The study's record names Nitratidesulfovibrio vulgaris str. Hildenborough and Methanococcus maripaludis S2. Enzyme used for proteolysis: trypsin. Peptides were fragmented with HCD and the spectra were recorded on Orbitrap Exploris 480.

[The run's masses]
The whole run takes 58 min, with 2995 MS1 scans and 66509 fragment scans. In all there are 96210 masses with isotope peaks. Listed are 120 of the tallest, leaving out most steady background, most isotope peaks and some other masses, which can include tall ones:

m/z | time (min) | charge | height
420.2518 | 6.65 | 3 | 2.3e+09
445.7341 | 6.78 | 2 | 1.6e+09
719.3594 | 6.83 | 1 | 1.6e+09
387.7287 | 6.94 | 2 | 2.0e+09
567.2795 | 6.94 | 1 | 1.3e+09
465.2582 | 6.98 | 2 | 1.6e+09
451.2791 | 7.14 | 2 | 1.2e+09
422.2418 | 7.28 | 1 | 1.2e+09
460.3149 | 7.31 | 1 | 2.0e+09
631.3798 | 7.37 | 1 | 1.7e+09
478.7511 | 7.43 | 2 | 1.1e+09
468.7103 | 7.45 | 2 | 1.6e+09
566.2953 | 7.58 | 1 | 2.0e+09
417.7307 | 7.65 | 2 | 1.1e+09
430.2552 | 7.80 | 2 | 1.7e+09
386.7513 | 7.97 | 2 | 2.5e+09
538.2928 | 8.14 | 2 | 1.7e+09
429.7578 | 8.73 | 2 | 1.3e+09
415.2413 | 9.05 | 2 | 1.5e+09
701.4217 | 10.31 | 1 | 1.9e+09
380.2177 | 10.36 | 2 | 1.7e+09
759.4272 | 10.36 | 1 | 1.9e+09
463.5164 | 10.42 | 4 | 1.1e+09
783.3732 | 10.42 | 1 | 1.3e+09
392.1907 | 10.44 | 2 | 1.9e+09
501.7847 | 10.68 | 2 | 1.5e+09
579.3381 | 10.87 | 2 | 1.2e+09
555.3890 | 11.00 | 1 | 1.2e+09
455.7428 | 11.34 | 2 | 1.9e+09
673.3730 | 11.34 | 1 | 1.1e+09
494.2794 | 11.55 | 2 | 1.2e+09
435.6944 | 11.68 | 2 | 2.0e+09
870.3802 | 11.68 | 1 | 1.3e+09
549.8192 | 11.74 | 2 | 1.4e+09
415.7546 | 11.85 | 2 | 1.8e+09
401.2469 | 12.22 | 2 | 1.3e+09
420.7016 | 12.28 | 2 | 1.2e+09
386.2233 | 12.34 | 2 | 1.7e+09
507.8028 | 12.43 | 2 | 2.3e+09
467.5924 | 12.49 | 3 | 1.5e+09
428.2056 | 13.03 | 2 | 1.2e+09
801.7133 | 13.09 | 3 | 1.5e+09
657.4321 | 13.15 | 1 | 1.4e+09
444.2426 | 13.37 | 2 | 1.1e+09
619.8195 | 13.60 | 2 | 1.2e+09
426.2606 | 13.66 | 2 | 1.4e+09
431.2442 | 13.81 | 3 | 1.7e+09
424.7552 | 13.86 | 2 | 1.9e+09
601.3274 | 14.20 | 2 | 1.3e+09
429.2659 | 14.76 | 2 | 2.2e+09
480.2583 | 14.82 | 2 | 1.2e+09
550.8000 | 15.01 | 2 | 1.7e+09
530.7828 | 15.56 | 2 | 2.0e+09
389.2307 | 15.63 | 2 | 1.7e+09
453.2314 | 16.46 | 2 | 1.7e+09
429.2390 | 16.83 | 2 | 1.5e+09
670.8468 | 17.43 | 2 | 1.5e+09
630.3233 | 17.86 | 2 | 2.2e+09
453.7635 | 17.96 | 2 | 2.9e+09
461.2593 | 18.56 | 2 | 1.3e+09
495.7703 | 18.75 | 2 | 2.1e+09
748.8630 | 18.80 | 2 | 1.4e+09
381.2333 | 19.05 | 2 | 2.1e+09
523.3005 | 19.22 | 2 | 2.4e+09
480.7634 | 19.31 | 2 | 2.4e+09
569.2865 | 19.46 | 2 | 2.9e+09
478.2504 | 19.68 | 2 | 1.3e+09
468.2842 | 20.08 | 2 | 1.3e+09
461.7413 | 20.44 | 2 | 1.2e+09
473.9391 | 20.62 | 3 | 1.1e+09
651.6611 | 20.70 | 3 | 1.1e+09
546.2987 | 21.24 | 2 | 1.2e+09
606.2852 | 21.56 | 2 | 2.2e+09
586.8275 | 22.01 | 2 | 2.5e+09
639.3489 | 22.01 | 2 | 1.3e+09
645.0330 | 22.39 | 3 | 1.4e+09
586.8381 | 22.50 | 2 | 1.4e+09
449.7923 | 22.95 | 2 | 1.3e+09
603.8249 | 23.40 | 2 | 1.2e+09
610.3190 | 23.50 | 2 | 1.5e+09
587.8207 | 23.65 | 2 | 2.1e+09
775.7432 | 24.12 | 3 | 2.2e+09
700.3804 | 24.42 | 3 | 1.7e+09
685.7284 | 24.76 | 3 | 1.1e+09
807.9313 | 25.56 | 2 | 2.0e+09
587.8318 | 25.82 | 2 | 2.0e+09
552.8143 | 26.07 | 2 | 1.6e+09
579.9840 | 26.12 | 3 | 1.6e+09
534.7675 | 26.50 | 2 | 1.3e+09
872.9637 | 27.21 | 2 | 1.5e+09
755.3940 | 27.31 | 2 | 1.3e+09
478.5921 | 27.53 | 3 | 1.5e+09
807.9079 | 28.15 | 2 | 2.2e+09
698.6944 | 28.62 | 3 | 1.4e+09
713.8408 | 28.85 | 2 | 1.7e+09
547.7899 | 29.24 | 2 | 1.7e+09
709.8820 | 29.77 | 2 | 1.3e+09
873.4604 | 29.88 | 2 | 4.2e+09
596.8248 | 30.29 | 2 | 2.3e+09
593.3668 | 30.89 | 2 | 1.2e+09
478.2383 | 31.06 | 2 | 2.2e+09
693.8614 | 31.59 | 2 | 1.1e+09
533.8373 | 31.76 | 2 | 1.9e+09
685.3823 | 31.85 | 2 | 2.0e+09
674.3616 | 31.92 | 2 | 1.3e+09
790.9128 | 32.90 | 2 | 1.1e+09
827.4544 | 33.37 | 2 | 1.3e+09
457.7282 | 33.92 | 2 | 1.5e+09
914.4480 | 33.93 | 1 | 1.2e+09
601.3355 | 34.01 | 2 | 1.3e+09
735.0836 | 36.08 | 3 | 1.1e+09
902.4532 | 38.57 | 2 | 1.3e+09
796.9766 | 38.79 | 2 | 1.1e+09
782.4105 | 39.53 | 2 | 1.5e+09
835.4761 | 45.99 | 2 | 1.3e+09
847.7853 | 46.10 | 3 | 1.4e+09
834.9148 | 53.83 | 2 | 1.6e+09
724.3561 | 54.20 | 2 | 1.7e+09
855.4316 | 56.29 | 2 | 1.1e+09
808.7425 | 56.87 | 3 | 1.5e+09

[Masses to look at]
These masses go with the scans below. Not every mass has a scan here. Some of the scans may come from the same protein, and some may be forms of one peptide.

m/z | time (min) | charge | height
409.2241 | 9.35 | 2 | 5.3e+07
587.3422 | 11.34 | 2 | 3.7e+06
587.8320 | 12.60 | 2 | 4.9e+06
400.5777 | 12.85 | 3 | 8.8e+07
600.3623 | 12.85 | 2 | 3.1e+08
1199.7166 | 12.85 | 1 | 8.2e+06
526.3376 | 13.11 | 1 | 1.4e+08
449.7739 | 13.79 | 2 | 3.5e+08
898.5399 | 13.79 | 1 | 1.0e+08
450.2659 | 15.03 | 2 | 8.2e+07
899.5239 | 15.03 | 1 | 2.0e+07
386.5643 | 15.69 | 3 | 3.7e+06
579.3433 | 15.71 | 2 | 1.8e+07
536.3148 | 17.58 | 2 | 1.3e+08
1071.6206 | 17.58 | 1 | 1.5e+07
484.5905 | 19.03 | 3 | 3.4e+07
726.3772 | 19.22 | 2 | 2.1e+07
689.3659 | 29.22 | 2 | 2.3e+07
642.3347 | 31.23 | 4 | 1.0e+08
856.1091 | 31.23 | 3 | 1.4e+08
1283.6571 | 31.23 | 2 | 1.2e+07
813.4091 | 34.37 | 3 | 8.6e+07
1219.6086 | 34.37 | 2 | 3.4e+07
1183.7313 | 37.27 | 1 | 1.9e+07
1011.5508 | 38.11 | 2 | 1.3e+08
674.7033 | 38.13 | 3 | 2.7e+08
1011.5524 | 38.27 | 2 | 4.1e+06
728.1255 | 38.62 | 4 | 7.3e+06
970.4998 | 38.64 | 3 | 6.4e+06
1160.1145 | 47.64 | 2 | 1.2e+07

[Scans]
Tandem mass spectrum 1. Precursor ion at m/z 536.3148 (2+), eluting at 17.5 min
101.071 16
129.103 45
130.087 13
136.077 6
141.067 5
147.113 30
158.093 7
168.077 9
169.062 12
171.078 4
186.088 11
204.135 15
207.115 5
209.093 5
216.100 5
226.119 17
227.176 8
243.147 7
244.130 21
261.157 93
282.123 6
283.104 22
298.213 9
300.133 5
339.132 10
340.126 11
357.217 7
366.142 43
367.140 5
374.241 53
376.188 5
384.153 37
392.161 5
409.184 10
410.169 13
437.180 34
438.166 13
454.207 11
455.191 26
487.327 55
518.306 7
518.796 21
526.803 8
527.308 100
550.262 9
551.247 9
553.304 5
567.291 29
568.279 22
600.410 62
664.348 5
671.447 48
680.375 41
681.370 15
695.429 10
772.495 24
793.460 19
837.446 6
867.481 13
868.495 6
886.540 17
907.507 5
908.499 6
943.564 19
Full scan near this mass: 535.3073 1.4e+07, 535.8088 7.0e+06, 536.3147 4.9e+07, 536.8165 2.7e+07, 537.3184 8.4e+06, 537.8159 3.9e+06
Fragment annotation: 101.071 a1+, 129.103 y1-H2O+, 130.087 y1-NH3+, 147.113 y1+, 158.093 a2+, 168.077 b2-H2O+, 169.062 b2-NH3+, 186.088 b2+, 216.100 int NT, 227.176 int LL, 243.147 y2-H2O+, 244.130 y2-NH3+, 261.157 y2+, 282.123 b3-H2O+, 283.104 b3-NH3+, 298.213 int ALL, 300.133 b3+, 357.217 y3-NH3+, 374.241 y3+, 384.153 b4-NH3+, 454.207 b5-H2O+, 455.191 b5-NH3+, 487.327 y4+, 527.308 p-H2O++, 567.291 b6-H2O+, 568.279 b6-NH3+, 600.410 y5+, 671.447 y6+, 680.375 b7-H2O+, 772.495 y7+, 793.460 b8-H2O+, 886.540 y8+, 907.507 b9-H2O+, 943.564 y9+
Proposed peptide: QGNTALLINK, almost certain, 99%

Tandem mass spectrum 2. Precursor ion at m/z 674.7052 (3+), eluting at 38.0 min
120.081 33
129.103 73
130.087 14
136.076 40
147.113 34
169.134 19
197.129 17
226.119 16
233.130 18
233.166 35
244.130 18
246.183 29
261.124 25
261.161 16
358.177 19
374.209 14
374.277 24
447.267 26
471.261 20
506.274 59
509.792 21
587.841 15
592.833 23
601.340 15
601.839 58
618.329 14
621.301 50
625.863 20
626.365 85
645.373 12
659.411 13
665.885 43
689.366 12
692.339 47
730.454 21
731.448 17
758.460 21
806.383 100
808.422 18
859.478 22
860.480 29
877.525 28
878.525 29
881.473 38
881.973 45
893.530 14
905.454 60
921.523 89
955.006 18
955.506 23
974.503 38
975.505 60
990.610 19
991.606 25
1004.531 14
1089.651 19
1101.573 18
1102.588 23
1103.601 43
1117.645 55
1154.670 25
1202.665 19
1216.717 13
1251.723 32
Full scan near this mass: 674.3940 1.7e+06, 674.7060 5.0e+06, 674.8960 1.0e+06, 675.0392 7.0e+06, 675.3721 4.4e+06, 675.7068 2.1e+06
Fragment annotation: 120.081 immonium F, 136.076 immonium Y, 169.134 int PV-CO, 197.129 int PV, 233.130 int YP-CO, 233.166 a2+, 261.124 int YP, 261.161 b2+, 374.209 int LYP, 471.261 b4-H2O+, 506.274 y4+, 509.792 b8++, 621.301 y5+, 645.373 b5+, 665.885 b11++, 689.366 y12++, 692.339 y6+, 758.460 b6+, 806.383 y7+, 881.473 y15++, 881.973 y15++ isotope, 893.530 a7+, 905.454 y8+, 921.523 b7+, 955.006 y16++, 955.506 y16++ isotope, 1089.651 a9+, 1101.573 y10+, 1117.645 b9+, 1216.717 b10+
Proposed peptide: IFLDRLYPVVNADFSPR, almost certain, 99%

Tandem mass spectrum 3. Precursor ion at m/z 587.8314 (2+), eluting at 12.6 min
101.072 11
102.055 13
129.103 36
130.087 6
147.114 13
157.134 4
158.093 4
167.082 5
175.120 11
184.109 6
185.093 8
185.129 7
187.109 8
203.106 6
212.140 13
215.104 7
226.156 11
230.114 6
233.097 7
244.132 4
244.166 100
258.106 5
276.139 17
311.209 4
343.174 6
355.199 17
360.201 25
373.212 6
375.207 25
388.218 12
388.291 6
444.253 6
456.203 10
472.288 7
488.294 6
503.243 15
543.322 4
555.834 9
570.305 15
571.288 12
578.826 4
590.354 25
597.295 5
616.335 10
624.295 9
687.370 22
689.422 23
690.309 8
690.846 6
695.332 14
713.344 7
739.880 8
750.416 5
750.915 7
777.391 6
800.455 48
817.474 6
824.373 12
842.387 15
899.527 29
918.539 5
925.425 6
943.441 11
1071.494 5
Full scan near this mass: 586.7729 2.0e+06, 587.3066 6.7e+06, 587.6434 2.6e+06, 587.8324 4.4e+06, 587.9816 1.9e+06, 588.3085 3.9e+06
Fragment annotation: 129.103 y1-H2O+, 130.087 y1-NH3+, 147.114 y1+, 212.140 b2-CH4SO+, 226.156 y2-H2O+, 244.166 y2+, 276.139 b2+, 311.209 b3-CH4SO+, 375.207 b3+, 388.218 y4+, 488.294 b4+, 503.243 y5+, 555.834 p-CH4SO++, 578.826 p-H2O++, 616.335 y6+, 687.370 y7+, 800.455 y8+, 899.527 y9+
Proposed peptide: M(ox)KVIAIN(deam)GSPK, almost certain, 98%

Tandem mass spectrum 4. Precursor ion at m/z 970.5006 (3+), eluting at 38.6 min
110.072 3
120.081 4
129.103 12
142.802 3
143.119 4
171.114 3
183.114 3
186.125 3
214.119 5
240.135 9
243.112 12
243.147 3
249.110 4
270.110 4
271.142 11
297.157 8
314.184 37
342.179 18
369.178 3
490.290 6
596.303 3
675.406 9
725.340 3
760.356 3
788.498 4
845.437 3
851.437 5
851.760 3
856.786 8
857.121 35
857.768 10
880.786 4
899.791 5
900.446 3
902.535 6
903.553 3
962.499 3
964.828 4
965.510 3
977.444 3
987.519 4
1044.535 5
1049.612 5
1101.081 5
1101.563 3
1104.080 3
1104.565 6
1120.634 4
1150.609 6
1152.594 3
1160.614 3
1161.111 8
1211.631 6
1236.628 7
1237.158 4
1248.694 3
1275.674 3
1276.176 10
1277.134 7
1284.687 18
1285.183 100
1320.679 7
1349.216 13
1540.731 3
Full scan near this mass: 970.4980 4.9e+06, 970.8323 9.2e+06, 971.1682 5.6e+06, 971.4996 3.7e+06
Fragment annotation: 110.072 immonium H, 120.081 immonium F, 186.125 a3+, 214.119 b3+, 243.147 a4+, 249.110 y2+, 271.142 b4+, 314.184 a5+, 342.179 b5+, 490.290 y4+, 675.406 y6+, 788.498 y7+, 845.437 y15-NH3++, 902.535 y8+, 964.828 p-NH3+++, 1049.612 y9+, 1120.634 y10+, 1248.694 y11+
Proposed peptide: GGVGAPGDVLNHEDTLEQAFNIGKKLTE, highly likely, 90%

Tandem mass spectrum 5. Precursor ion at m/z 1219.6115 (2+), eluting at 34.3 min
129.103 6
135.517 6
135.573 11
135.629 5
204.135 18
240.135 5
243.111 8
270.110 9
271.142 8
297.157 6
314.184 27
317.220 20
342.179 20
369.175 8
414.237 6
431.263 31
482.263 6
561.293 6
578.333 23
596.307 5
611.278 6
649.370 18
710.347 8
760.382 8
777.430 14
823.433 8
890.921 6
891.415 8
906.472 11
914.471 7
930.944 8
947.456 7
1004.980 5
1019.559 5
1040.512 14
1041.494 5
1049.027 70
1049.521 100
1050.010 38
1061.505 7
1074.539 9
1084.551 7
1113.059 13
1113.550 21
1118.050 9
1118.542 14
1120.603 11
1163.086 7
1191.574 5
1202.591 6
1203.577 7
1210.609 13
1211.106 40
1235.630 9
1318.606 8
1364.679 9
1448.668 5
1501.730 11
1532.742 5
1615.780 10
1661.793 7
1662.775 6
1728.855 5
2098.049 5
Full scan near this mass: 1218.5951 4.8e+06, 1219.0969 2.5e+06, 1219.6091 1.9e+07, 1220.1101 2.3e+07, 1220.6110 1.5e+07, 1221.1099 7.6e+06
Relative to scan 4, this peptide measures about 471.27 Da lighter. Shared peaks include that scan's b4+ and b5+. Shifted by that mass: that scan's y6+ to 204.135 (y2+ here), y7+ to 317.220 (y3+ here), y8+ to 431.263 (y4+ here), y9+ to 578.333 (y5+ here), y10+ to 649.370 (y6+ here).
Fragment annotation: 129.103 y1-H2O+, 204.135 y2+, 270.110 int PGD, 271.142 b4+, 314.184 a5+, 317.220 y3+, 342.179 b5+, 414.237 y4-NH3+, 431.263 y4+, 482.263 int PGDVL, 578.333 y5+, 596.307 int PGDVLN, 611.278 b8+, 649.370 y6+, 710.347 b9+, 777.430 y7+, 823.433 b10+, 906.472 y8+, 914.471 y16++, 930.944 b19++, 1019.559 y9+, 1040.512 y19-NH3++, 1049.027 y19++, 1049.521 y19++ isotope, 1061.505 b21++, 1074.539 b12+, 1084.551 y20++, 1113.059 y21++, 1118.050 b22++, 1118.542 b22++ isotope, 1120.603 y10+, 1203.577 b13+, 1210.609 p-H2O++, 1211.106 p-NH3++, 1235.630 y11+, 1318.606 b14+, 1364.679 y12+, 1501.730 y13+, 1532.742 b16+, 1615.780 y14+, 1661.793 b17+, 1728.855 y15+
Proposed peptide: GGVGAPGDVLNHEDTLEQAFNIGK, almost certain, 99%

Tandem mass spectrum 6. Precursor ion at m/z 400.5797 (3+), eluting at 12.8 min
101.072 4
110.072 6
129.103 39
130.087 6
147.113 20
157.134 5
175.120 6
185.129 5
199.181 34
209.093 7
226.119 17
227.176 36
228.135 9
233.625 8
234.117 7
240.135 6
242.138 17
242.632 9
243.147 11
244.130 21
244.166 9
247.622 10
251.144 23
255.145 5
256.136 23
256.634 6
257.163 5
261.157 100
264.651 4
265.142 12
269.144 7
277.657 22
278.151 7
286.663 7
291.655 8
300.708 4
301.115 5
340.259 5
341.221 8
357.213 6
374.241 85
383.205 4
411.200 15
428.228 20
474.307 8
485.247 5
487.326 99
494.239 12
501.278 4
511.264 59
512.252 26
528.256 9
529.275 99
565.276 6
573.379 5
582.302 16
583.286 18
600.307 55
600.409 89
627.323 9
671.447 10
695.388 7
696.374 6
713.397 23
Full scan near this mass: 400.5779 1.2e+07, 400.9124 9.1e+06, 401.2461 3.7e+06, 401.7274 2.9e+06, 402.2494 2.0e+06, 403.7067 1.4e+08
Relative to scan 1, this peptide measures about 128.10 Da heavier. The peaks in common include that scan's y1+, y2+, y3+, y4+, y5+ and y6+. Shifted by that mass: that scan's b3+ to 428.228 (b4+ here).
Fragment annotation: 101.072 immonium Q, 129.103 y1-H2O+, 130.087 y1-NH3+, 147.113 y1+, 157.134 int AL-CO, 185.129 int AL, 199.181 int LL-CO, 227.176 int LL, 228.135 int IN, 240.135 b2-NH3+, 243.147 y2-H2O+, 244.130 y2-NH3+, 244.166 y4++, 256.136 b5-H2O++, 257.163 b2+, 261.157 y2+, 265.142 b5++, 291.655 b6-H2O++, 300.708 y5++, 340.259 int LLI, 341.221 int LIN, 357.213 y3-NH3+, 374.241 y3+, 411.200 b4-NH3+, 428.228 b4+, 487.326 y4+, 501.278 a5+, 511.264 b5-H2O+, 512.252 b5-NH3+, 529.275 b5+, 582.302 b6-H2O+, 583.286 b6-NH3+, 600.307 b6+, 600.409 y5+, 671.447 y6+, 695.388 b7-H2O+, 696.374 b7-NH3+, 713.397 b7+
Proposed peptide: KQGNTALLINK, almost certain, 99%

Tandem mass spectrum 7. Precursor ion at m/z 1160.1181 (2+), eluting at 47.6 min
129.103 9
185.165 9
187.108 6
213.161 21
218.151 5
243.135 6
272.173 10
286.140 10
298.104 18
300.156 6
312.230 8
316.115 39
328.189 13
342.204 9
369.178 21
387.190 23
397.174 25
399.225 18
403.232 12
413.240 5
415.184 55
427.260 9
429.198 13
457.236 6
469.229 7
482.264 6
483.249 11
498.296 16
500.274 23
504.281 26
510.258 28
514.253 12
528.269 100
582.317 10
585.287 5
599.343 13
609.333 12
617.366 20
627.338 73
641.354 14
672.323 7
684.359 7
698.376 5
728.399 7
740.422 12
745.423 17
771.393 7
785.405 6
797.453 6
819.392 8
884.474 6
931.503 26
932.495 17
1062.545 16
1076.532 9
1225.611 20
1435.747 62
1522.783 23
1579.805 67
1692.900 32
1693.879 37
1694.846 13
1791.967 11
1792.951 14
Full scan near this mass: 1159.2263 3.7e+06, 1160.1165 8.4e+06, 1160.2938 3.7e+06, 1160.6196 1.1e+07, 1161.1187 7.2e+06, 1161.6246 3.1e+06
Fragment annotation: 129.103 y1-H2O+, 185.165 int VL-CO, 213.161 int VL, 218.151 y2+, 286.140 int ADV, 298.104 b3-H2O+, 312.230 int VLV, 316.115 b3+, 328.189 int DVL, 387.190 a4+, 397.174 b4-H2O+, 399.225 int ADVL, 403.232 y4+, 415.184 b4+, 427.260 int DVLV, 500.274 a5+, 504.281 y5+, 510.258 b5-H2O+, 528.269 b5+, 599.343 a6+, 609.333 b6-H2O+, 617.366 y6+, 627.338 b6+, 728.399 y7-NH3+, 740.422 b7+, 745.423 y7+, 819.392 int PIYMWQ, 884.474 b9+, 931.503 y8+, 1062.545 y9+, 1225.611 y10+, 1435.747 y12+, 1522.783 y13+, 1579.805 y14+, 1692.900 y15+, 1791.967 y16+
Proposed peptide: EADVLVIGSPIYMWQITGQAK, almost certain, 99%

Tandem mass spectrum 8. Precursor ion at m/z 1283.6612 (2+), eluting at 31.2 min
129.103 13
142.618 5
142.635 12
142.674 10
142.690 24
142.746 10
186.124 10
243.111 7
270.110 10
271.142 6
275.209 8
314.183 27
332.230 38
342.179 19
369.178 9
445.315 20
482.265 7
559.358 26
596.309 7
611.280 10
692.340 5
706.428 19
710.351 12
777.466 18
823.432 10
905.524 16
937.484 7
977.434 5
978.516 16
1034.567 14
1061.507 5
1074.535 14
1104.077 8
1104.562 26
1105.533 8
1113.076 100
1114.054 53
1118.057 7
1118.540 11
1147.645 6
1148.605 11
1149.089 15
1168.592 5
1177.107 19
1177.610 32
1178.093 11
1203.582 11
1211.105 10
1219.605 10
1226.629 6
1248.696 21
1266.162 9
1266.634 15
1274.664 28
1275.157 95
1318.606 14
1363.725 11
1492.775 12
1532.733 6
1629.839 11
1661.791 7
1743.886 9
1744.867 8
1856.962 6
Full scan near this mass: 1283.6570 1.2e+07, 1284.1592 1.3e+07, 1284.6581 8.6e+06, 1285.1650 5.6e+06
Against scan 5, this peptide measures about 128.10 Da heavier. Recurring here: scan 5's b10+, b12+, b13+, b14+, b16+, b17+, b21++ and b22++. Shifted by that mass: scan 5's y2+ to 332.230 (y3+ here), y3+ to 445.315 (y4+ here), y4+ to 559.358 (y5+ here), y5+ to 706.428 (y6+ here), y6+ to 777.466 (y7+ here).
Fragment annotation: 129.103 y1-H2O+, 186.124 a3+, 270.110 int PGD, 271.142 b4+, 275.209 y2+, 314.183 a5+, 332.230 y3+, 342.179 b5+, 369.178 int PGDV, 445.315 y4+, 482.265 int PGDVL, 559.358 y5+, 596.309 int PGDVLN, 611.280 b8+, 692.340 b9-H2O+, 706.428 y6+, 710.351 b9+, 777.466 y7+, 823.432 b10+, 905.524 y8+, 937.484 b11+, 978.516 y17++, 1034.567 y9+, 1061.507 b21++, 1074.535 b12+, 1104.077 y20-H2O++, 1104.562 y20-NH3++, 1113.076 y20++, 1118.057 b22++, 1147.645 y10+, 1148.605 y21++, 1168.592 y22-NH3++, 1177.107 y22++, 1177.610 y22++ isotope, 1203.582 b13+, 1226.629 y23++, 1248.696 y11+, 1274.664 p-H2O++, 1275.157 p-NH3++, 1318.606 b14+, 1363.725 y12+, 1492.775 y13+, 1532.733 b16+, 1629.839 y14+, 1661.791 b17+, 1743.886 y15+, 1856.962 y16+
Proposed peptide: GGVGAPGDVLNHEDTLEQAFNIGKK, almost certain, 99%

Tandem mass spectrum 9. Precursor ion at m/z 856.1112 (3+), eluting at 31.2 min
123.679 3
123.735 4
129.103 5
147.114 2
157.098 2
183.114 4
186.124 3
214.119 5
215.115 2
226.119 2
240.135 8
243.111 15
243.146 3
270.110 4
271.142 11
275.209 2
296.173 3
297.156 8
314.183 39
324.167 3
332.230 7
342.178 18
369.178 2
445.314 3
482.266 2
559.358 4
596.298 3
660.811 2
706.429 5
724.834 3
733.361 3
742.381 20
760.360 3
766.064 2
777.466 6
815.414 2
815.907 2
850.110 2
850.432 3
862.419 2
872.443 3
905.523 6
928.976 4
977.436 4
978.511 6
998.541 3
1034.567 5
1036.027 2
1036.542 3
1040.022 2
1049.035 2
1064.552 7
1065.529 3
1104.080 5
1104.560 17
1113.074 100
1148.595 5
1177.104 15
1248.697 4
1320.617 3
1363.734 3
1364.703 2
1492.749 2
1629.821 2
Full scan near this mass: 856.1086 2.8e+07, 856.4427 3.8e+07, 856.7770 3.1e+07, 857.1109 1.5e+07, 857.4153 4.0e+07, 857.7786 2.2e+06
The same neutral mass as scan 8, in a different charge state and at about the same time. Recurring here: that scan's y11+, y12+, y13+, y14+, y17++, y20++, y21++ and y22++.
Fragment annotation: 129.103 y1-H2O+, 147.114 y1+, 157.098 int GV, 186.124 a3+, 214.119 b3+, 226.119 int GAP, 243.146 a4+, 270.110 int PGD, 271.142 b4+, 275.209 y2+, 314.183 a5+, 324.167 b5-H2O+, 332.230 y3+, 342.178 b5+, 369.178 int PGDV, 445.314 y4+, 482.266 int PGDVL, 559.358 y5+, 706.429 y6+, 777.466 y7+, 815.414 y14++, 850.110 p-H2O+++, 850.432 p-NH3+++, 872.443 y15++, 905.523 y8+, 928.976 y16++, 978.511 y17++, 1034.567 y9+, 1036.027 y18++, 1064.552 y19++, 1104.080 y20-H2O++, 1104.560 y20-NH3++, 1113.074 y20++, 1148.595 y21++, 1177.104 y22++, 1248.697 y11+, 1363.734 y12+, 1492.749 y13+, 1629.821 y14+
Proposed peptide: GGVGAPGDVLNHEDTLEQAFNIGKK, almost certain, 99%

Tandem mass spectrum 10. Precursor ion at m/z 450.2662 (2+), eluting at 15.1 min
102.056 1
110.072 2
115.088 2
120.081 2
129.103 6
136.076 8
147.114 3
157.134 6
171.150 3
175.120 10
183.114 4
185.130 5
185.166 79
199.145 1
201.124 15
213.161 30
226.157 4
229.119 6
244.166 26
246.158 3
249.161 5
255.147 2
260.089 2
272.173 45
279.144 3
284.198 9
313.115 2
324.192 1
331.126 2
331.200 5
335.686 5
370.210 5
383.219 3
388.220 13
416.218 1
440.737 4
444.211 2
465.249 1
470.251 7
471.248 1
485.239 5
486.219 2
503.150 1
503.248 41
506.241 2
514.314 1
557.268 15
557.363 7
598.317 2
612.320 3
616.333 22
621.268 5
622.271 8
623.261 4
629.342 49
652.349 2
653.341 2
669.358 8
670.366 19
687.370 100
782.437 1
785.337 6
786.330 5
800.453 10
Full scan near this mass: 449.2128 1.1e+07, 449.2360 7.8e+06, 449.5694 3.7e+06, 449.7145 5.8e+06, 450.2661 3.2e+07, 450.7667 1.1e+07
Compared with scan 3, the neutral mass is about 275.13 Da lighter. The peaks in common include scan 3's y1+, y2+, y4+, y5+, y6+, y7+ and y8+. Moved by the same mass: scan 3's b4+ to 213.161 (b2+ here).
Fragment annotation: 129.103 y1-H2O+, 147.114 y1+, 157.134 int IA-CO, 185.130 int IA, 185.166 a2+, 201.124 int IN(deam)-CO, 213.161 b2+, 226.157 y2-H2O+, 229.119 int IN(deam), 244.166 y2+, 260.089 int N(deam)GS, 284.198 b3+, 331.200 y3+, 370.210 y4-H2O+, 388.220 y4+, 485.239 y5-H2O+, 486.219 y5-NH3+, 503.248 y5+, 598.317 y6-H2O+, 616.333 y6+, 669.358 y7-H2O+, 687.370 y7+, 782.437 y8-H2O+, 800.453 y8+
Proposed peptide: VIAIN(deam)GSPK, almost certain, 99%

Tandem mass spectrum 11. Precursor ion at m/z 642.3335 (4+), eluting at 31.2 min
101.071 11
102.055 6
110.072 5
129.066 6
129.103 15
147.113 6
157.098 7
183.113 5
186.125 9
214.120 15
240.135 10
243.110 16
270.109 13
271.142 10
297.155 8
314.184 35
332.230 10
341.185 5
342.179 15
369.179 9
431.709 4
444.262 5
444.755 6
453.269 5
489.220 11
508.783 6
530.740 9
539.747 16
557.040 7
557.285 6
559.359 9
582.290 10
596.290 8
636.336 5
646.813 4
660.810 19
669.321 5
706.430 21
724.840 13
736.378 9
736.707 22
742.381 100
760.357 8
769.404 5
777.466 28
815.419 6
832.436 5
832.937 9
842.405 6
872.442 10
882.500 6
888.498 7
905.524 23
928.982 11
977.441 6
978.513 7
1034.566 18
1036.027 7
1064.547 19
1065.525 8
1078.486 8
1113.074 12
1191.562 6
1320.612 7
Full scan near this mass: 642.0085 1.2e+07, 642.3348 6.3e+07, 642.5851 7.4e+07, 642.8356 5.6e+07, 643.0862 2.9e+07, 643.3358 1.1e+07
The same neutral mass as scan 8, at another charge and at about the same time. Shared peaks include scan 8's y3+, y5+, y6+, y7+, y8+, y9+, y17++ and y20++.
Fragment annotation: 101.071 immonium Q, 102.055 immonium E, 110.072 immonium H, 129.066 int GA, 129.103 y1-H2O+, 147.113 y1+, 157.098 int GV, 186.125 a3+, 214.120 b3+, 270.109 int PGD, 271.142 b4+, 314.184 a5+, 332.230 y3+, 342.179 b5+, 369.179 int PGDV, 444.755 y8-NH3++, 453.269 y8++, 508.783 y9-H2O++, 559.359 y5+, 706.430 y6+, 742.381 y20+++, 777.466 y7+, 815.419 y14++, 872.442 y15++, 888.498 y8-NH3+, 905.524 y8+, 928.982 y16++, 978.513 y17++, 1034.566 y9+, 1036.027 y18++, 1064.547 y19++, 1113.074 y20++
Proposed peptide: GGVGAPGDVLNHEDTLEQAFNIGKK, almost certain, 99%

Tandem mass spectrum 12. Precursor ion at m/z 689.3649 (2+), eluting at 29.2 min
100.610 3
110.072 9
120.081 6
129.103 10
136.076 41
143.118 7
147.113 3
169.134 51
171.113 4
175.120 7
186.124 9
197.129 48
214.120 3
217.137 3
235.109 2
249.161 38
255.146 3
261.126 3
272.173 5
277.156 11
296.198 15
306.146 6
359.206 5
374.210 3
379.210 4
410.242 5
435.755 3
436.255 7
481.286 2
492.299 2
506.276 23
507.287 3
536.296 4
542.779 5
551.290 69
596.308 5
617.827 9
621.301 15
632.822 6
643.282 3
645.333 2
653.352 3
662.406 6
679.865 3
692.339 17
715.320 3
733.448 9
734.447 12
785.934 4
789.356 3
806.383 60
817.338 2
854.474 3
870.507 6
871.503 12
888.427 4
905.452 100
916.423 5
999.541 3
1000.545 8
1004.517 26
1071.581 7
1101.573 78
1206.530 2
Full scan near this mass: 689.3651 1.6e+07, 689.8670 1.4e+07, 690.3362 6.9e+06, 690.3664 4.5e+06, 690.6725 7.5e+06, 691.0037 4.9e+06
Relative to scan 2, the neutral mass is about 644.38 Da lighter. Recurring here: scan 2's y4+, y5+, y6+, y7+, y8+ and y10+. Shifted by that mass, divided by the ion's charge: that scan's y16++ to 632.822 (y11++ here).
Fragment annotation: 120.081 immonium F, 136.076 immonium Y, 169.134 int PV-CO, 175.120 y1+, 186.124 int VN-CO, 197.129 int PV, 214.120 int VN, 235.109 int FS, 249.161 a2+, 255.146 y2-NH3+, 261.126 int YP, 272.173 y2+, 277.156 b2+, 296.198 int PVV, 359.206 y3+, 374.210 b3+, 410.242 int PVVN, 506.276 y4+, 542.779 y10-NH3++, 551.290 y10++, 596.308 int PVVNAD, 621.301 y5+, 632.822 y11++, 692.339 y6+, 789.356 y7-NH3+, 806.383 y7+, 888.427 y8-NH3+, 905.452 y8+, 1004.517 y9+, 1101.573 y10+
Proposed peptide: LYPVVNADFSPR, almost certain, 99%

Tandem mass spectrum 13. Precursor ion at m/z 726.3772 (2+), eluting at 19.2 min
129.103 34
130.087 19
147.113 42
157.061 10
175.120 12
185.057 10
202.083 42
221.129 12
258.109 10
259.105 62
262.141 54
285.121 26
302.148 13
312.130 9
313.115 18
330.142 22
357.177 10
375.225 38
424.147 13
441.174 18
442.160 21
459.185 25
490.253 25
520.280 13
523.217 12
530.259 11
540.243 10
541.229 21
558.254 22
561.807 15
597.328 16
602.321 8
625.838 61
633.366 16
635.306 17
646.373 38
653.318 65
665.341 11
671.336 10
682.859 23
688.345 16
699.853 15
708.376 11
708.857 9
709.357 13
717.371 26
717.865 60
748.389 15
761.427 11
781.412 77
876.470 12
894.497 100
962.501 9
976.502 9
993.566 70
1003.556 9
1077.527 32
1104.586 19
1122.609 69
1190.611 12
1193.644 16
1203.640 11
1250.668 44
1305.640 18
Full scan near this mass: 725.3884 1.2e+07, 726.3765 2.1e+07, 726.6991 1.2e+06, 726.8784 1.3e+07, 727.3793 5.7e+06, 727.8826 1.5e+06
Fragment annotation: 129.103 y1-H2O+, 130.087 y1-NH3+, 147.113 y1+, 185.057 b2-NH3+, 202.083 b2+, 258.109 int GAE, 259.105 b3+, 262.141 y2+, 302.148 a4+, 312.130 b4-H2O+, 313.115 b4-NH3+, 330.142 b4+, 357.177 int GAEV, 375.225 y3+, 441.174 b5-H2O+, 442.160 b5-NH3+, 459.185 b5+, 490.253 y4+, 520.280 int IKYD, 530.259 b10-H2O++, 540.243 b6-H2O+, 541.229 b6-NH3+, 558.254 b6+, 561.807 y9++, 597.328 y10++, 625.838 y11++, 635.306 y5-H2O+, 653.318 y5+, 671.336 b7+, 682.859 y12++, 717.371 p-H2O++, 717.865 p-NH3++, 781.412 y6+, 894.497 y7+, 962.501 b9+, 993.566 y8+, 1077.527 b10+, 1122.609 y9+, 1190.611 b11+, 1193.644 y10+, 1250.668 y11+, 1305.640 b12+
Proposed peptide: SNGAEVIKYDIDK, almost certain, 99%
Probable co-eluting peptide: TFAEELQTQTKR [z=2] - 175.120 y1+, 633.366 y5+, 761.427 y6+, 1003.556 y8+, 1203.640 y10+

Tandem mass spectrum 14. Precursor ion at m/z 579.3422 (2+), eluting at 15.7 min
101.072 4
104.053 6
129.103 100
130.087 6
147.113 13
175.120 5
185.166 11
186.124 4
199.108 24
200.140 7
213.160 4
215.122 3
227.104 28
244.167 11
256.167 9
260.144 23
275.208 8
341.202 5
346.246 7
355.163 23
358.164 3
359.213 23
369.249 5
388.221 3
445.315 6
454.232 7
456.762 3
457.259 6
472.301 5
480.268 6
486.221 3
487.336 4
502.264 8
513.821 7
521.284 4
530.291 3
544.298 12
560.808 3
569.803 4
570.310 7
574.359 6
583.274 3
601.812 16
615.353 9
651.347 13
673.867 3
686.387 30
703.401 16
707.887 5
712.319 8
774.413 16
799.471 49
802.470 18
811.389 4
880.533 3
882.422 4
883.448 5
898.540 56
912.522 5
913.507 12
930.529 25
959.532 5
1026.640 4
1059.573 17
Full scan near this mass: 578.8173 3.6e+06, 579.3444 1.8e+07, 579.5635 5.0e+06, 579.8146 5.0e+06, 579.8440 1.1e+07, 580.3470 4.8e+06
Relative to scan 3, this peptide measures about 16.98 Da lighter. Recurring here: that scan's y1+, y2+ and y4+.
Fragment annotation: 104.053 immonium M, 129.103 y1-H2O+, 130.087 y1-NH3+, 147.113 y1+, 244.167 y2+, 260.144 b2+, 341.202 b3-H2O+, 359.213 b3+, 388.221 y4+, 472.301 b4+, 502.264 y5+, 513.821 y10++, 615.353 y6+, 686.387 y7+, 799.471 y8+, 880.533 y9-H2O+, 898.540 y9+, 1026.640 y10+
Proposed peptide: MKVIAINGSPK, almost certain, 99%

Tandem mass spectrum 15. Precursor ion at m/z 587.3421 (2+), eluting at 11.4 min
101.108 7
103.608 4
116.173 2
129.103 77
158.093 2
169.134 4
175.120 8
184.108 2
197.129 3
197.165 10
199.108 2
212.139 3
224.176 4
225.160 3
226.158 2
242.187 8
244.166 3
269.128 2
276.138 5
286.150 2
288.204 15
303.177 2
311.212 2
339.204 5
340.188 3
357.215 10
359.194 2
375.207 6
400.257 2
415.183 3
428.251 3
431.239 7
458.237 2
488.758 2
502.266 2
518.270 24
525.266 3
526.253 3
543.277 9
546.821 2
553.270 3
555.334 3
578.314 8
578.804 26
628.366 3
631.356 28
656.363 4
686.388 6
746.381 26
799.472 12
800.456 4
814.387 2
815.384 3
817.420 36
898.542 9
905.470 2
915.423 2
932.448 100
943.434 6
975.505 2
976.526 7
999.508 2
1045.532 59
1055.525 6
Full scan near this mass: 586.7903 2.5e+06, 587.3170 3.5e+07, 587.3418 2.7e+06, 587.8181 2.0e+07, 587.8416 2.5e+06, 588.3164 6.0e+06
Compared with scan 3, the neutral mass is about 0.98 Da lighter. Recurring here: that scan's b2+, b3+ and y2+. Moved by the same mass: that scan's y5+ to 502.266, y7+ to 686.388, y8+ to 799.472, y9+ to 898.542.
Fragment annotation: 101.108 immonium K, 129.103 y1-H2O+, 212.139 b2-CH4SO+, 226.158 y2-H2O+, 244.166 y2+, 276.138 b2+, 311.212 b3-CH4SO+, 375.207 b3+, 502.266 y5+, 686.388 y7+, 799.472 y8+, 898.542 y9+
Proposed peptide: M(ox)KVIAINGSPK, highly likely, 90%
Probable co-eluting peptide: KLDADISGAQR [z=2] - 175.120 y1+, 242.187 b2+, 303.177 y2+, 357.215 b3+, 428.251 b4+, 431.239 y4+, 518.270 y5+, 543.277 b5+, 631.356 y6+, 656.363 b6+, 746.381 y7+, 817.420 y8+, 932.448 y9+, 1045.532 y10+

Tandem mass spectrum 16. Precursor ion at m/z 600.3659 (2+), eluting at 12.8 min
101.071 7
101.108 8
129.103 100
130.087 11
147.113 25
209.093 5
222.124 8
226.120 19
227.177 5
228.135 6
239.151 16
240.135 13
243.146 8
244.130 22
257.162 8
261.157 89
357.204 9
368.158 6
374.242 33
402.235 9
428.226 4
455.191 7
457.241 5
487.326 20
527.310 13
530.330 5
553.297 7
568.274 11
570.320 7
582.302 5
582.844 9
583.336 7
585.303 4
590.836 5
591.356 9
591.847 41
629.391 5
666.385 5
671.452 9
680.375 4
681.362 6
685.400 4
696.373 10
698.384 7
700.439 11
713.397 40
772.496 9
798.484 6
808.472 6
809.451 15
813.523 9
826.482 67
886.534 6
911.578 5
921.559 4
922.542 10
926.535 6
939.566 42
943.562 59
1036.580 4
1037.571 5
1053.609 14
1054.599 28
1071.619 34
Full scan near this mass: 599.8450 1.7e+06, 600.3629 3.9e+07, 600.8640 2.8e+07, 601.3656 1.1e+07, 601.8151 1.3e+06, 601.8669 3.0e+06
Same neutral mass as scan 6, at another charge and at about the same time. Recurring here: scan 6's b2+, b4+, b7+, y1+, y2+, y3+, y4+ and y6+.
Fragment annotation: 101.071 immonium Q, 101.108 a1+, 129.103 y1-H2O+, 130.087 y1-NH3+, 147.113 y1+, 227.177 int LL, 228.135 int IN, 239.151 b2-H2O+, 240.135 b2-NH3+, 243.146 y2-H2O+, 244.130 y2-NH3+, 257.162 b2+, 261.157 y2+, 357.204 b7++, 374.242 y3+, 428.226 b4+, 487.326 y4+, 527.310 b10++, 582.302 b6-H2O+, 591.356 p-H2O++, 591.847 p-NH3++, 671.452 y6+, 685.400 a7+, 696.373 b7-NH3+, 713.397 b7+, 772.496 y7+, 798.484 a8+, 808.472 b8-H2O+, 809.451 b8-NH3+, 826.482 b8+, 886.534 y8+, 921.559 b9-H2O+, 922.542 b9-NH3+, 926.535 y9-NH3+, 939.566 b9+, 943.562 y9+, 1036.580 b10-NH3+, 1053.609 b10+, 1054.599 y10-NH3+, 1071.619 y10+
Proposed peptide: KQGNTALLINK, almost certain, 99%

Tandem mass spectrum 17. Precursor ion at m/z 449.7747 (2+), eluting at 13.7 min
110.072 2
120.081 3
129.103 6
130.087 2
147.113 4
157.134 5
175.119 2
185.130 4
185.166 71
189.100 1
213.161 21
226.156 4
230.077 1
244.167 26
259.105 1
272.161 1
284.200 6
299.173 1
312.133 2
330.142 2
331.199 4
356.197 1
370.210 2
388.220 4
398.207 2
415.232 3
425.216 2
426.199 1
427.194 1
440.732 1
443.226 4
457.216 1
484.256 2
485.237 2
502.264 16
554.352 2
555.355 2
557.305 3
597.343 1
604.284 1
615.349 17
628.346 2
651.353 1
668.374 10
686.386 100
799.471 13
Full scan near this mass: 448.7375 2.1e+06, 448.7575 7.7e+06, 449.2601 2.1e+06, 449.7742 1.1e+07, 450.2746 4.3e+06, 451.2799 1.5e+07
Relative to scan 10, this peptide measures about 0.98 Da lighter. Recurring here: scan 10's b2+, b3+, y1+, y2+, y3+ and y4+. Shifted by that mass: that scan's y5+ to 502.264, y6+ to 615.349, y7+ to 686.386, y8+ to 799.471.
Fragment annotation: 129.103 y1-H2O+, 130.087 y1-NH3+, 147.113 y1+, 157.134 int IA-CO, 185.130 int IA, 185.166 a2+, 213.161 b2+, 226.156 y2-H2O+, 244.167 y2+, 259.105 int NGS, 284.200 b3+, 299.173 y6-H2O++, 331.199 y3+, 356.197 int AING, 370.210 y4-H2O+, 388.220 y4+, 484.256 y5-H2O+, 485.237 y5-NH3+, 502.264 y5+, 597.343 y6-H2O+, 615.349 y6+, 668.374 y7-H2O+, 686.386 y7+, 799.471 y8+
Proposed peptide: VIAINGSPK, almost certain, 99%

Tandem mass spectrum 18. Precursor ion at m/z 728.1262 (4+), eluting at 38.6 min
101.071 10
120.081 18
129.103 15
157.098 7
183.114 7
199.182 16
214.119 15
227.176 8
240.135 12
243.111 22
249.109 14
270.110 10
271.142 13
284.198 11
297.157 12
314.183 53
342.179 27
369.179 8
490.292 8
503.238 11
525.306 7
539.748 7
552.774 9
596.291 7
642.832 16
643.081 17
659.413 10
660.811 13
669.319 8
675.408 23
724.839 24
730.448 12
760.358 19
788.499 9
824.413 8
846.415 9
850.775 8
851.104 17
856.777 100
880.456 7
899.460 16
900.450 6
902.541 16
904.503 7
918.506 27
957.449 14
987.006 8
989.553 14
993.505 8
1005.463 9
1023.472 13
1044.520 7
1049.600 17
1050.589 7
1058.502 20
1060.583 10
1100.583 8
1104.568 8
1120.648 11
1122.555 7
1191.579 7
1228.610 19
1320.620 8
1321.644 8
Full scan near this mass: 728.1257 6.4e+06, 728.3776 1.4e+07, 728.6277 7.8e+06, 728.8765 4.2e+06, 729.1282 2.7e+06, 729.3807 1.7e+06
The same neutral mass as scan 4, at another charge and at about the same time. The peaks in common include scan 4's b5+, y2+, y4+, y6+, y7+, y8+, y9+ and y10+.
Fragment annotation: 101.071 immonium Q, 120.081 immonium F, 214.119 b3+, 249.109 y2+, 270.110 int PGD, 271.142 b4+, 314.183 a5+, 342.179 b5+, 369.179 int PGDV, 490.292 y4+, 525.306 y9++, 675.408 y6+, 788.499 y7+, 824.413 y22+++, 856.777 y23+++, 880.456 y24+++, 899.460 y25+++, 902.541 y8+, 987.006 y17++, 1049.600 y9+, 1100.583 y19++, 1120.648 y10+
Proposed peptide: GGVGAPGDVLNHEDTLEQAFNIGKKLTE, highly likely, 90%
Probable co-eluting peptide: FAIRDMGMTVAAGMAIQVTAK [z=3] - 659.413 y6+, 730.448 y7+, 989.553 y10+, 1060.583 y11+, 1122.555 b10+, 1321.644 b13+

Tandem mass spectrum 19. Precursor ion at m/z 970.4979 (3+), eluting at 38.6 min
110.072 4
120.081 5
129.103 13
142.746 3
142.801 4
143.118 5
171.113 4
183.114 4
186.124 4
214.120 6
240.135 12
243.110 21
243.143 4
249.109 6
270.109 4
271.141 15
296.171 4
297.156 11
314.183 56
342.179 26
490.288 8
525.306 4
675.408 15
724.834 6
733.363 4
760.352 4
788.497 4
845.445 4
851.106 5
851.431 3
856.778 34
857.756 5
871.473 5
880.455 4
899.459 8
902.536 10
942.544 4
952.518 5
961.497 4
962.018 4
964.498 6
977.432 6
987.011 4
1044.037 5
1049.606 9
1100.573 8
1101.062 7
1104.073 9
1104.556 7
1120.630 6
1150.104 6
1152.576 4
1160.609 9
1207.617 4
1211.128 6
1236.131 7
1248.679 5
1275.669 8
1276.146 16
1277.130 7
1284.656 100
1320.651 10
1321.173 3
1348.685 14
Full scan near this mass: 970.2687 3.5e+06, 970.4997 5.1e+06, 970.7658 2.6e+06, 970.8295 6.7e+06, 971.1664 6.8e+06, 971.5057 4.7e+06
The same neutral mass as scan 18, at another charge and at about the same time. Shared peaks include scan 18's y7+, y8+, y9+, y9++, y10+, y17++, y19++ and y25+++.
Fragment annotation: 110.072 immonium H, 120.081 immonium F, 143.118 int IG-CO, 171.113 int IG, 186.124 a3+, 214.120 b3+, 249.109 y2+, 270.109 int PGD, 271.141 b4+, 314.183 a5+, 342.179 b5+, 490.288 y4+, 525.306 y9++, 675.408 y6+, 788.497 y7+, 845.445 y15-NH3++, 899.459 y25+++, 902.536 y8+, 964.498 p-H2O+++, 987.011 y17++, 1044.037 y18++, 1049.606 y9+, 1100.573 y19++, 1120.630 y10+, 1150.104 y20++, 1207.617 y21++, 1236.131 y22++, 1276.146 y23-NH3++, 1284.656 y23++, 1348.685 y25++
Proposed peptide: GGVGAPGDVLNHEDTLEQAFNIGKKLTE, almost certain, 99%

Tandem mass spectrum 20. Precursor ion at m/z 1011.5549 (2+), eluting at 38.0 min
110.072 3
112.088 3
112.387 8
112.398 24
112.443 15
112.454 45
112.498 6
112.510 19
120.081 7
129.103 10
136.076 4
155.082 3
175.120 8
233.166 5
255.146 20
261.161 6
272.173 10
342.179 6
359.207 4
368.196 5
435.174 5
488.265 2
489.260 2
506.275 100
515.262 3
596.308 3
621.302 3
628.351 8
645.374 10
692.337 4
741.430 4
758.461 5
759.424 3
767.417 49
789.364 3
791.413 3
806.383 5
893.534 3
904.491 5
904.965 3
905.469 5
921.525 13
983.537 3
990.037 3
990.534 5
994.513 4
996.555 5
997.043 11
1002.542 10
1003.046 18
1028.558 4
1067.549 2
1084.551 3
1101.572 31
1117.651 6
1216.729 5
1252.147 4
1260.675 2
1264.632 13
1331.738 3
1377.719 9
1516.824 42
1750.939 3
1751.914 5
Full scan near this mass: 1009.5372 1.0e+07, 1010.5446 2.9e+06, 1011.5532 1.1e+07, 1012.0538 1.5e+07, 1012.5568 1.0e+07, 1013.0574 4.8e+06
Same neutral mass as scan 2, at another charge and at about the same time. Shared peaks include that scan's b6+, b7+, b9+, y4+, y5+, y6+, y7+ and y10+.
Fragment annotation: 112.088 immonium R-NH3, 120.081 immonium F, 136.076 immonium Y, 175.120 y1+, 233.166 a2+, 255.146 y2-NH3+, 261.161 b2+, 272.173 y2+, 342.179 y3-NH3+, 359.207 y3+, 488.265 y4-H2O+, 506.275 y4+, 596.308 int PVVNAD, 621.302 y5+, 628.351 b5-NH3+, 645.374 b5+, 692.337 y6+, 741.430 b6-NH3+, 758.461 b6+, 767.417 y13++, 789.364 y7-NH3+, 806.383 y7+, 893.534 a7+, 904.491 b7-NH3+, 921.525 b7+, 1002.542 p-H2O++, 1003.046 p-NH3++, 1084.551 y10-NH3+, 1101.572 y10+, 1117.651 b9+, 1264.632 y11+, 1377.719 y12+, 1516.824 b13+, 1750.939 b15+
Proposed peptide: IFLDRLYPVVNADFSPR, almost certain, 99%

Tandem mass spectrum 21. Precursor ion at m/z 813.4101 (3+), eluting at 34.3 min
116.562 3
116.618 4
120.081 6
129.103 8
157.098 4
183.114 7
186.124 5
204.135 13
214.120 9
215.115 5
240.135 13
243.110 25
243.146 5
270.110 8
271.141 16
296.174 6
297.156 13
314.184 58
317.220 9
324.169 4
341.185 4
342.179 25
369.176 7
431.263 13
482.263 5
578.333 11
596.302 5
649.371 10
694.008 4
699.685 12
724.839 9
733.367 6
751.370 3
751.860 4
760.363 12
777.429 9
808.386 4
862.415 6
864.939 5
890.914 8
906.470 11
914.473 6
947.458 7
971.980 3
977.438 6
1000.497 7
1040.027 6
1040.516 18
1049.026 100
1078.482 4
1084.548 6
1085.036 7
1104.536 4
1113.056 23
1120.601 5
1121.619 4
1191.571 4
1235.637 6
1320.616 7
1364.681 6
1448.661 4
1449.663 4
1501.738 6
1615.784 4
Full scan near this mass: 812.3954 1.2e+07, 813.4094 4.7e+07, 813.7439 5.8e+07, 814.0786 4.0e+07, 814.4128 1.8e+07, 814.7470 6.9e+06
The same neutral mass as scan 5, at another charge and at about the same time. Shared peaks include scan 5's y11+, y12+, y13+, y14+, y16++, y19++, y20++ and y21++.
Fragment annotation: 120.081 immonium F, 129.103 y1-H2O+, 157.098 int GV, 186.124 a3+, 204.135 y2+, 214.120 b3+, 243.146 a4+, 270.110 int PGD, 271.141 b4+, 314.184 a5+, 317.220 y3+, 324.169 b5-H2O+, 342.179 b5+, 369.176 int PGDV, 431.263 y4+, 482.263 int PGDVL, 578.333 y5+, 649.371 y6+, 751.370 y13++, 777.429 y7+, 808.386 y14++, 864.939 y15++, 906.470 y8+, 914.473 y16++, 971.980 y17++, 1000.497 y18++, 1040.027 y19-H2O++, 1040.516 y19-NH3++, 1049.026 y19++, 1084.548 y20++, 1104.536 y21-NH3++, 1113.056 y21++, 1120.601 y10+, 1235.637 y11+, 1364.681 y12+, 1501.738 y13+, 1615.784 y14+
Proposed peptide: GGVGAPGDVLNHEDTLEQAFNIGK, almost certain, 99%

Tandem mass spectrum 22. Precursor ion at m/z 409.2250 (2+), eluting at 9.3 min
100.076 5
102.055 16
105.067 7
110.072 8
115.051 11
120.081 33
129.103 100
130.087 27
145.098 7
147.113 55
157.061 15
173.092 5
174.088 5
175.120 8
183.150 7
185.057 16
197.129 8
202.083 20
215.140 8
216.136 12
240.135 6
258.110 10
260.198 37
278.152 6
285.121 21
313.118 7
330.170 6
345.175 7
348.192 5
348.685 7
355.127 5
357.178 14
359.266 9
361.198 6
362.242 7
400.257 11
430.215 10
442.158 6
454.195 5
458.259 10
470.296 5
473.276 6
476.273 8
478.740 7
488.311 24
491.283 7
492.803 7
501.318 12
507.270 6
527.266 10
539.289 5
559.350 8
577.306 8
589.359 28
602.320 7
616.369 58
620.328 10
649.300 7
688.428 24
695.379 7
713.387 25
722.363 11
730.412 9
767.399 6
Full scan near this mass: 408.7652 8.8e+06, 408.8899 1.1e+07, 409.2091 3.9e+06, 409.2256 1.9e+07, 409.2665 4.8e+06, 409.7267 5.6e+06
Relative to scan 13, the neutral mass is about 634.30 Da lighter. Recurring here: scan 13's b2+ and y1+. Moved by the same mass: that scan's y7+ to 260.198 (y2+ here), y8+ to 359.266 (y3+ here), y9+ to 488.311 (y4+ here), y10+ to 559.350 (y5+ here), y11+ to 616.369 (y6+ here).
Fragment annotation: 102.055 immonium E, 129.103 y1-H2O+, 130.087 y1-NH3+, 147.113 y1+, 174.088 a2+, 185.057 b2-NH3+, 202.083 b2+, 258.110 int GAE, 260.198 y2+, 313.118 b4-NH3+, 357.178 int GAEV, 359.266 y3+, 442.158 b5-NH3+, 470.296 y4-H2O+, 488.311 y4+, 559.350 y5+, 616.369 y6+, 713.387 y7-NH3+, 730.412 y7+
Proposed peptide: SNGAEVIK, almost certain, 99%

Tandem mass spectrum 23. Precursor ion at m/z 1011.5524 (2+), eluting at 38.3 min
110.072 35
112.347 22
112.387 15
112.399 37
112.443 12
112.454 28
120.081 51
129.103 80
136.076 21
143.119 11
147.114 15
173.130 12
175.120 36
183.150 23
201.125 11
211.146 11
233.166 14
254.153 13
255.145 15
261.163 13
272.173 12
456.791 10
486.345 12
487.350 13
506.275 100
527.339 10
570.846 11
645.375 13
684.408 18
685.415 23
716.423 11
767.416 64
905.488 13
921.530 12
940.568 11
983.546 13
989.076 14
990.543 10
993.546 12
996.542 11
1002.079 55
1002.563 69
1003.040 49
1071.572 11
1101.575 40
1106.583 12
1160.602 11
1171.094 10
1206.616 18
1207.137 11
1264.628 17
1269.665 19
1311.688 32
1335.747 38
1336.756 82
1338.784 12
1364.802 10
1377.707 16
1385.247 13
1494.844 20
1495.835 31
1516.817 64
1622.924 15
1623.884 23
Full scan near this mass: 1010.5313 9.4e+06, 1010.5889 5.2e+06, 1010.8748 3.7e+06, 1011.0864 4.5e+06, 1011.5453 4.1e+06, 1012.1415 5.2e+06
The same neutral mass as scan 2, at another charge and at about the same time. The peaks in common include scan 2's b2+, b5+, b7+, y4+ and y10+.
Fragment annotation: 120.081 immonium F, 136.076 immonium Y, 175.120 y1+, 233.166 a2+, 255.145 y2-NH3+, 261.163 b2+, 272.173 y2+, 506.275 y4+, 645.375 b5+, 767.416 y13++, 921.530 b7+, 1003.040 p-NH3++, 1101.575 y10+, 1264.628 y11+, 1516.817 b13+
Proposed peptide: IFLDRLYPVVNADFSPR, almost certain, 99%

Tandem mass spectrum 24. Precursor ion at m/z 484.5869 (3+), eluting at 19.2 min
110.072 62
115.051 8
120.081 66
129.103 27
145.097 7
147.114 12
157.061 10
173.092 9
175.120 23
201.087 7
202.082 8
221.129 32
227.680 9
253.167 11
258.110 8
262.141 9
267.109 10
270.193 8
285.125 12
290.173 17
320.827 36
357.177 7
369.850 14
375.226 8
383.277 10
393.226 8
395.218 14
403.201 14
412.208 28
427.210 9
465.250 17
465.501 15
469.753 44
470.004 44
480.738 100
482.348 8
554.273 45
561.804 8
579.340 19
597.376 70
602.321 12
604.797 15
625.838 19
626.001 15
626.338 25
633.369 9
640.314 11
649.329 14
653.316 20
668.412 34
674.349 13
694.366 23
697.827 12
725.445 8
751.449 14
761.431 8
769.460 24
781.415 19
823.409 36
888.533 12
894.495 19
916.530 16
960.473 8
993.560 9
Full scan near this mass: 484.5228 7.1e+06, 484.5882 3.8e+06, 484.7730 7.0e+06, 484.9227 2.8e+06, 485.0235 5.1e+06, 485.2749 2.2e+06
The same neutral mass as scan 13, in a different charge state and at about the same time. Recurring here: that scan's y2+, y3+, y5+, y6+, y7+, y8+, y9++ and y11++.
Fragment annotation: 129.103 y1-H2O+, 147.114 y1+, 202.082 b2+, 262.141 y2+, 375.226 y3+, 561.804 y9++, 625.838 y11++, 626.338 y11++ isotope, 653.316 y5+, 674.349 y12-NH3++, 781.415 y6+, 894.495 y7+, 993.560 y8+
Proposed peptide: SNGAEVIKYDIDK, highly likely, 90%

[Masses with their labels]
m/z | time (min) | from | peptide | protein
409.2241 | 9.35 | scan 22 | SNGAEVIK | Iron-sulfur flavoprotein-related (Q6LZX3)
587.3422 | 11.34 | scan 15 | M(ox)KVIAINGSPK | Iron-sulfur flavoprotein-related (Q6LZX3)
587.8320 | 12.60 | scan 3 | M(ox)KVIAIN(deam)GSPK | Iron-sulfur flavoprotein-related (Q6LZX3)
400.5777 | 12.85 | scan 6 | KQGNTALLINK | Iron-sulfur flavoprotein-related (Q6LZX3)
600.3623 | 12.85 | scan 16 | KQGNTALLINK | Iron-sulfur flavoprotein-related (Q6LZX3)
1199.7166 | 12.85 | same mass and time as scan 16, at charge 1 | KQGNTALLINK | Iron-sulfur flavoprotein-related (Q6LZX3)
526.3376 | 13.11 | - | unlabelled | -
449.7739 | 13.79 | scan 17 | VIAINGSPK | Iron-sulfur flavoprotein-related (Q6LZX3)
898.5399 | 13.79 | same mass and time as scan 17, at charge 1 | VIAINGSPK | Iron-sulfur flavoprotein-related (Q6LZX3)
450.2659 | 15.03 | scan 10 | VIAIN(deam)GSPK | Iron-sulfur flavoprotein-related (Q6LZX3)
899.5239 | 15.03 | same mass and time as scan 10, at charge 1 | VIAIN(deam)GSPK | Iron-sulfur flavoprotein-related (Q6LZX3)
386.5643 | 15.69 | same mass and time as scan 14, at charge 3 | MKVIAINGSPK | Iron-sulfur flavoprotein-related (Q6LZX3)
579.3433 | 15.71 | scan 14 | MKVIAINGSPK | Iron-sulfur flavoprotein-related (Q6LZX3)
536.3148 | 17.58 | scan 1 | QGNTALLINK | Iron-sulfur flavoprotein-related (Q6LZX3)
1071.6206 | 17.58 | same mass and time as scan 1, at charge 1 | QGNTALLINK | Iron-sulfur flavoprotein-related (Q6LZX3)
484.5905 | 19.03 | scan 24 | SNGAEVIKYDIDK | Iron-sulfur flavoprotein-related (Q6LZX3)
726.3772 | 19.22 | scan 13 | SNGAEVIKYDIDK | Iron-sulfur flavoprotein-related (Q6LZX3)
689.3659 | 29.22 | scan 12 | LYPVVNADFSPR | Iron-sulfur flavoprotein-related (Q6LZX3)
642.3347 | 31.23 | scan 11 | GGVGAPGDVLNHEDTLEQAFNIGKK | Iron-sulfur flavoprotein-related (Q6LZX3)
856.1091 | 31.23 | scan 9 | GGVGAPGDVLNHEDTLEQAFNIGKK | Iron-sulfur flavoprotein-related (Q6LZX3)
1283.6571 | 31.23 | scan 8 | GGVGAPGDVLNHEDTLEQAFNIGKK | Iron-sulfur flavoprotein-related (Q6LZX3)
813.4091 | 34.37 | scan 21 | GGVGAPGDVLNHEDTLEQAFNIGK | Iron-sulfur flavoprotein-related (Q6LZX3)
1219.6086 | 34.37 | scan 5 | GGVGAPGDVLNHEDTLEQAFNIGK | Iron-sulfur flavoprotein-related (Q6LZX3)
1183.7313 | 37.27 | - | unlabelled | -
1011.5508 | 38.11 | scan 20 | IFLDRLYPVVNADFSPR | Iron-sulfur flavoprotein-related (Q6LZX3)
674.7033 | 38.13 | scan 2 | IFLDRLYPVVNADFSPR | Iron-sulfur flavoprotein-related (Q6LZX3)
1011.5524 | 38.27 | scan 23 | IFLDRLYPVVNADFSPR | Iron-sulfur flavoprotein-related (Q6LZX3)
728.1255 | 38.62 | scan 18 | GGVGAPGDVLNHEDTLEQAFNIGKKLTE | Iron-sulfur flavoprotein-related (Q6LZX3)
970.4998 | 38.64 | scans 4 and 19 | GGVGAPGDVLNHEDTLEQAFNIGKKLTE | Iron-sulfur flavoprotein-related (Q6LZX3)
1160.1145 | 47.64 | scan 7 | EADVLVIGSPIYMWQITGQAK | Iron-sulfur flavoprotein-related (Q6LZX3)

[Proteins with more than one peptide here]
- Scans 1, 2, 3, 4, 5, 6, 7, 8, 9, 10, 11, 12, 13, 14, 15, 16, 17, 18, 19, 20, 21, 22, 23 and 24: 12 peptides of Iron-sulfur flavoprotein-related (MMP0500, Q6LZX3, Methanococcus maripaludis). These scans cover residues 1-22, 29-41, 74-111 and 156-183 of its 183 residues.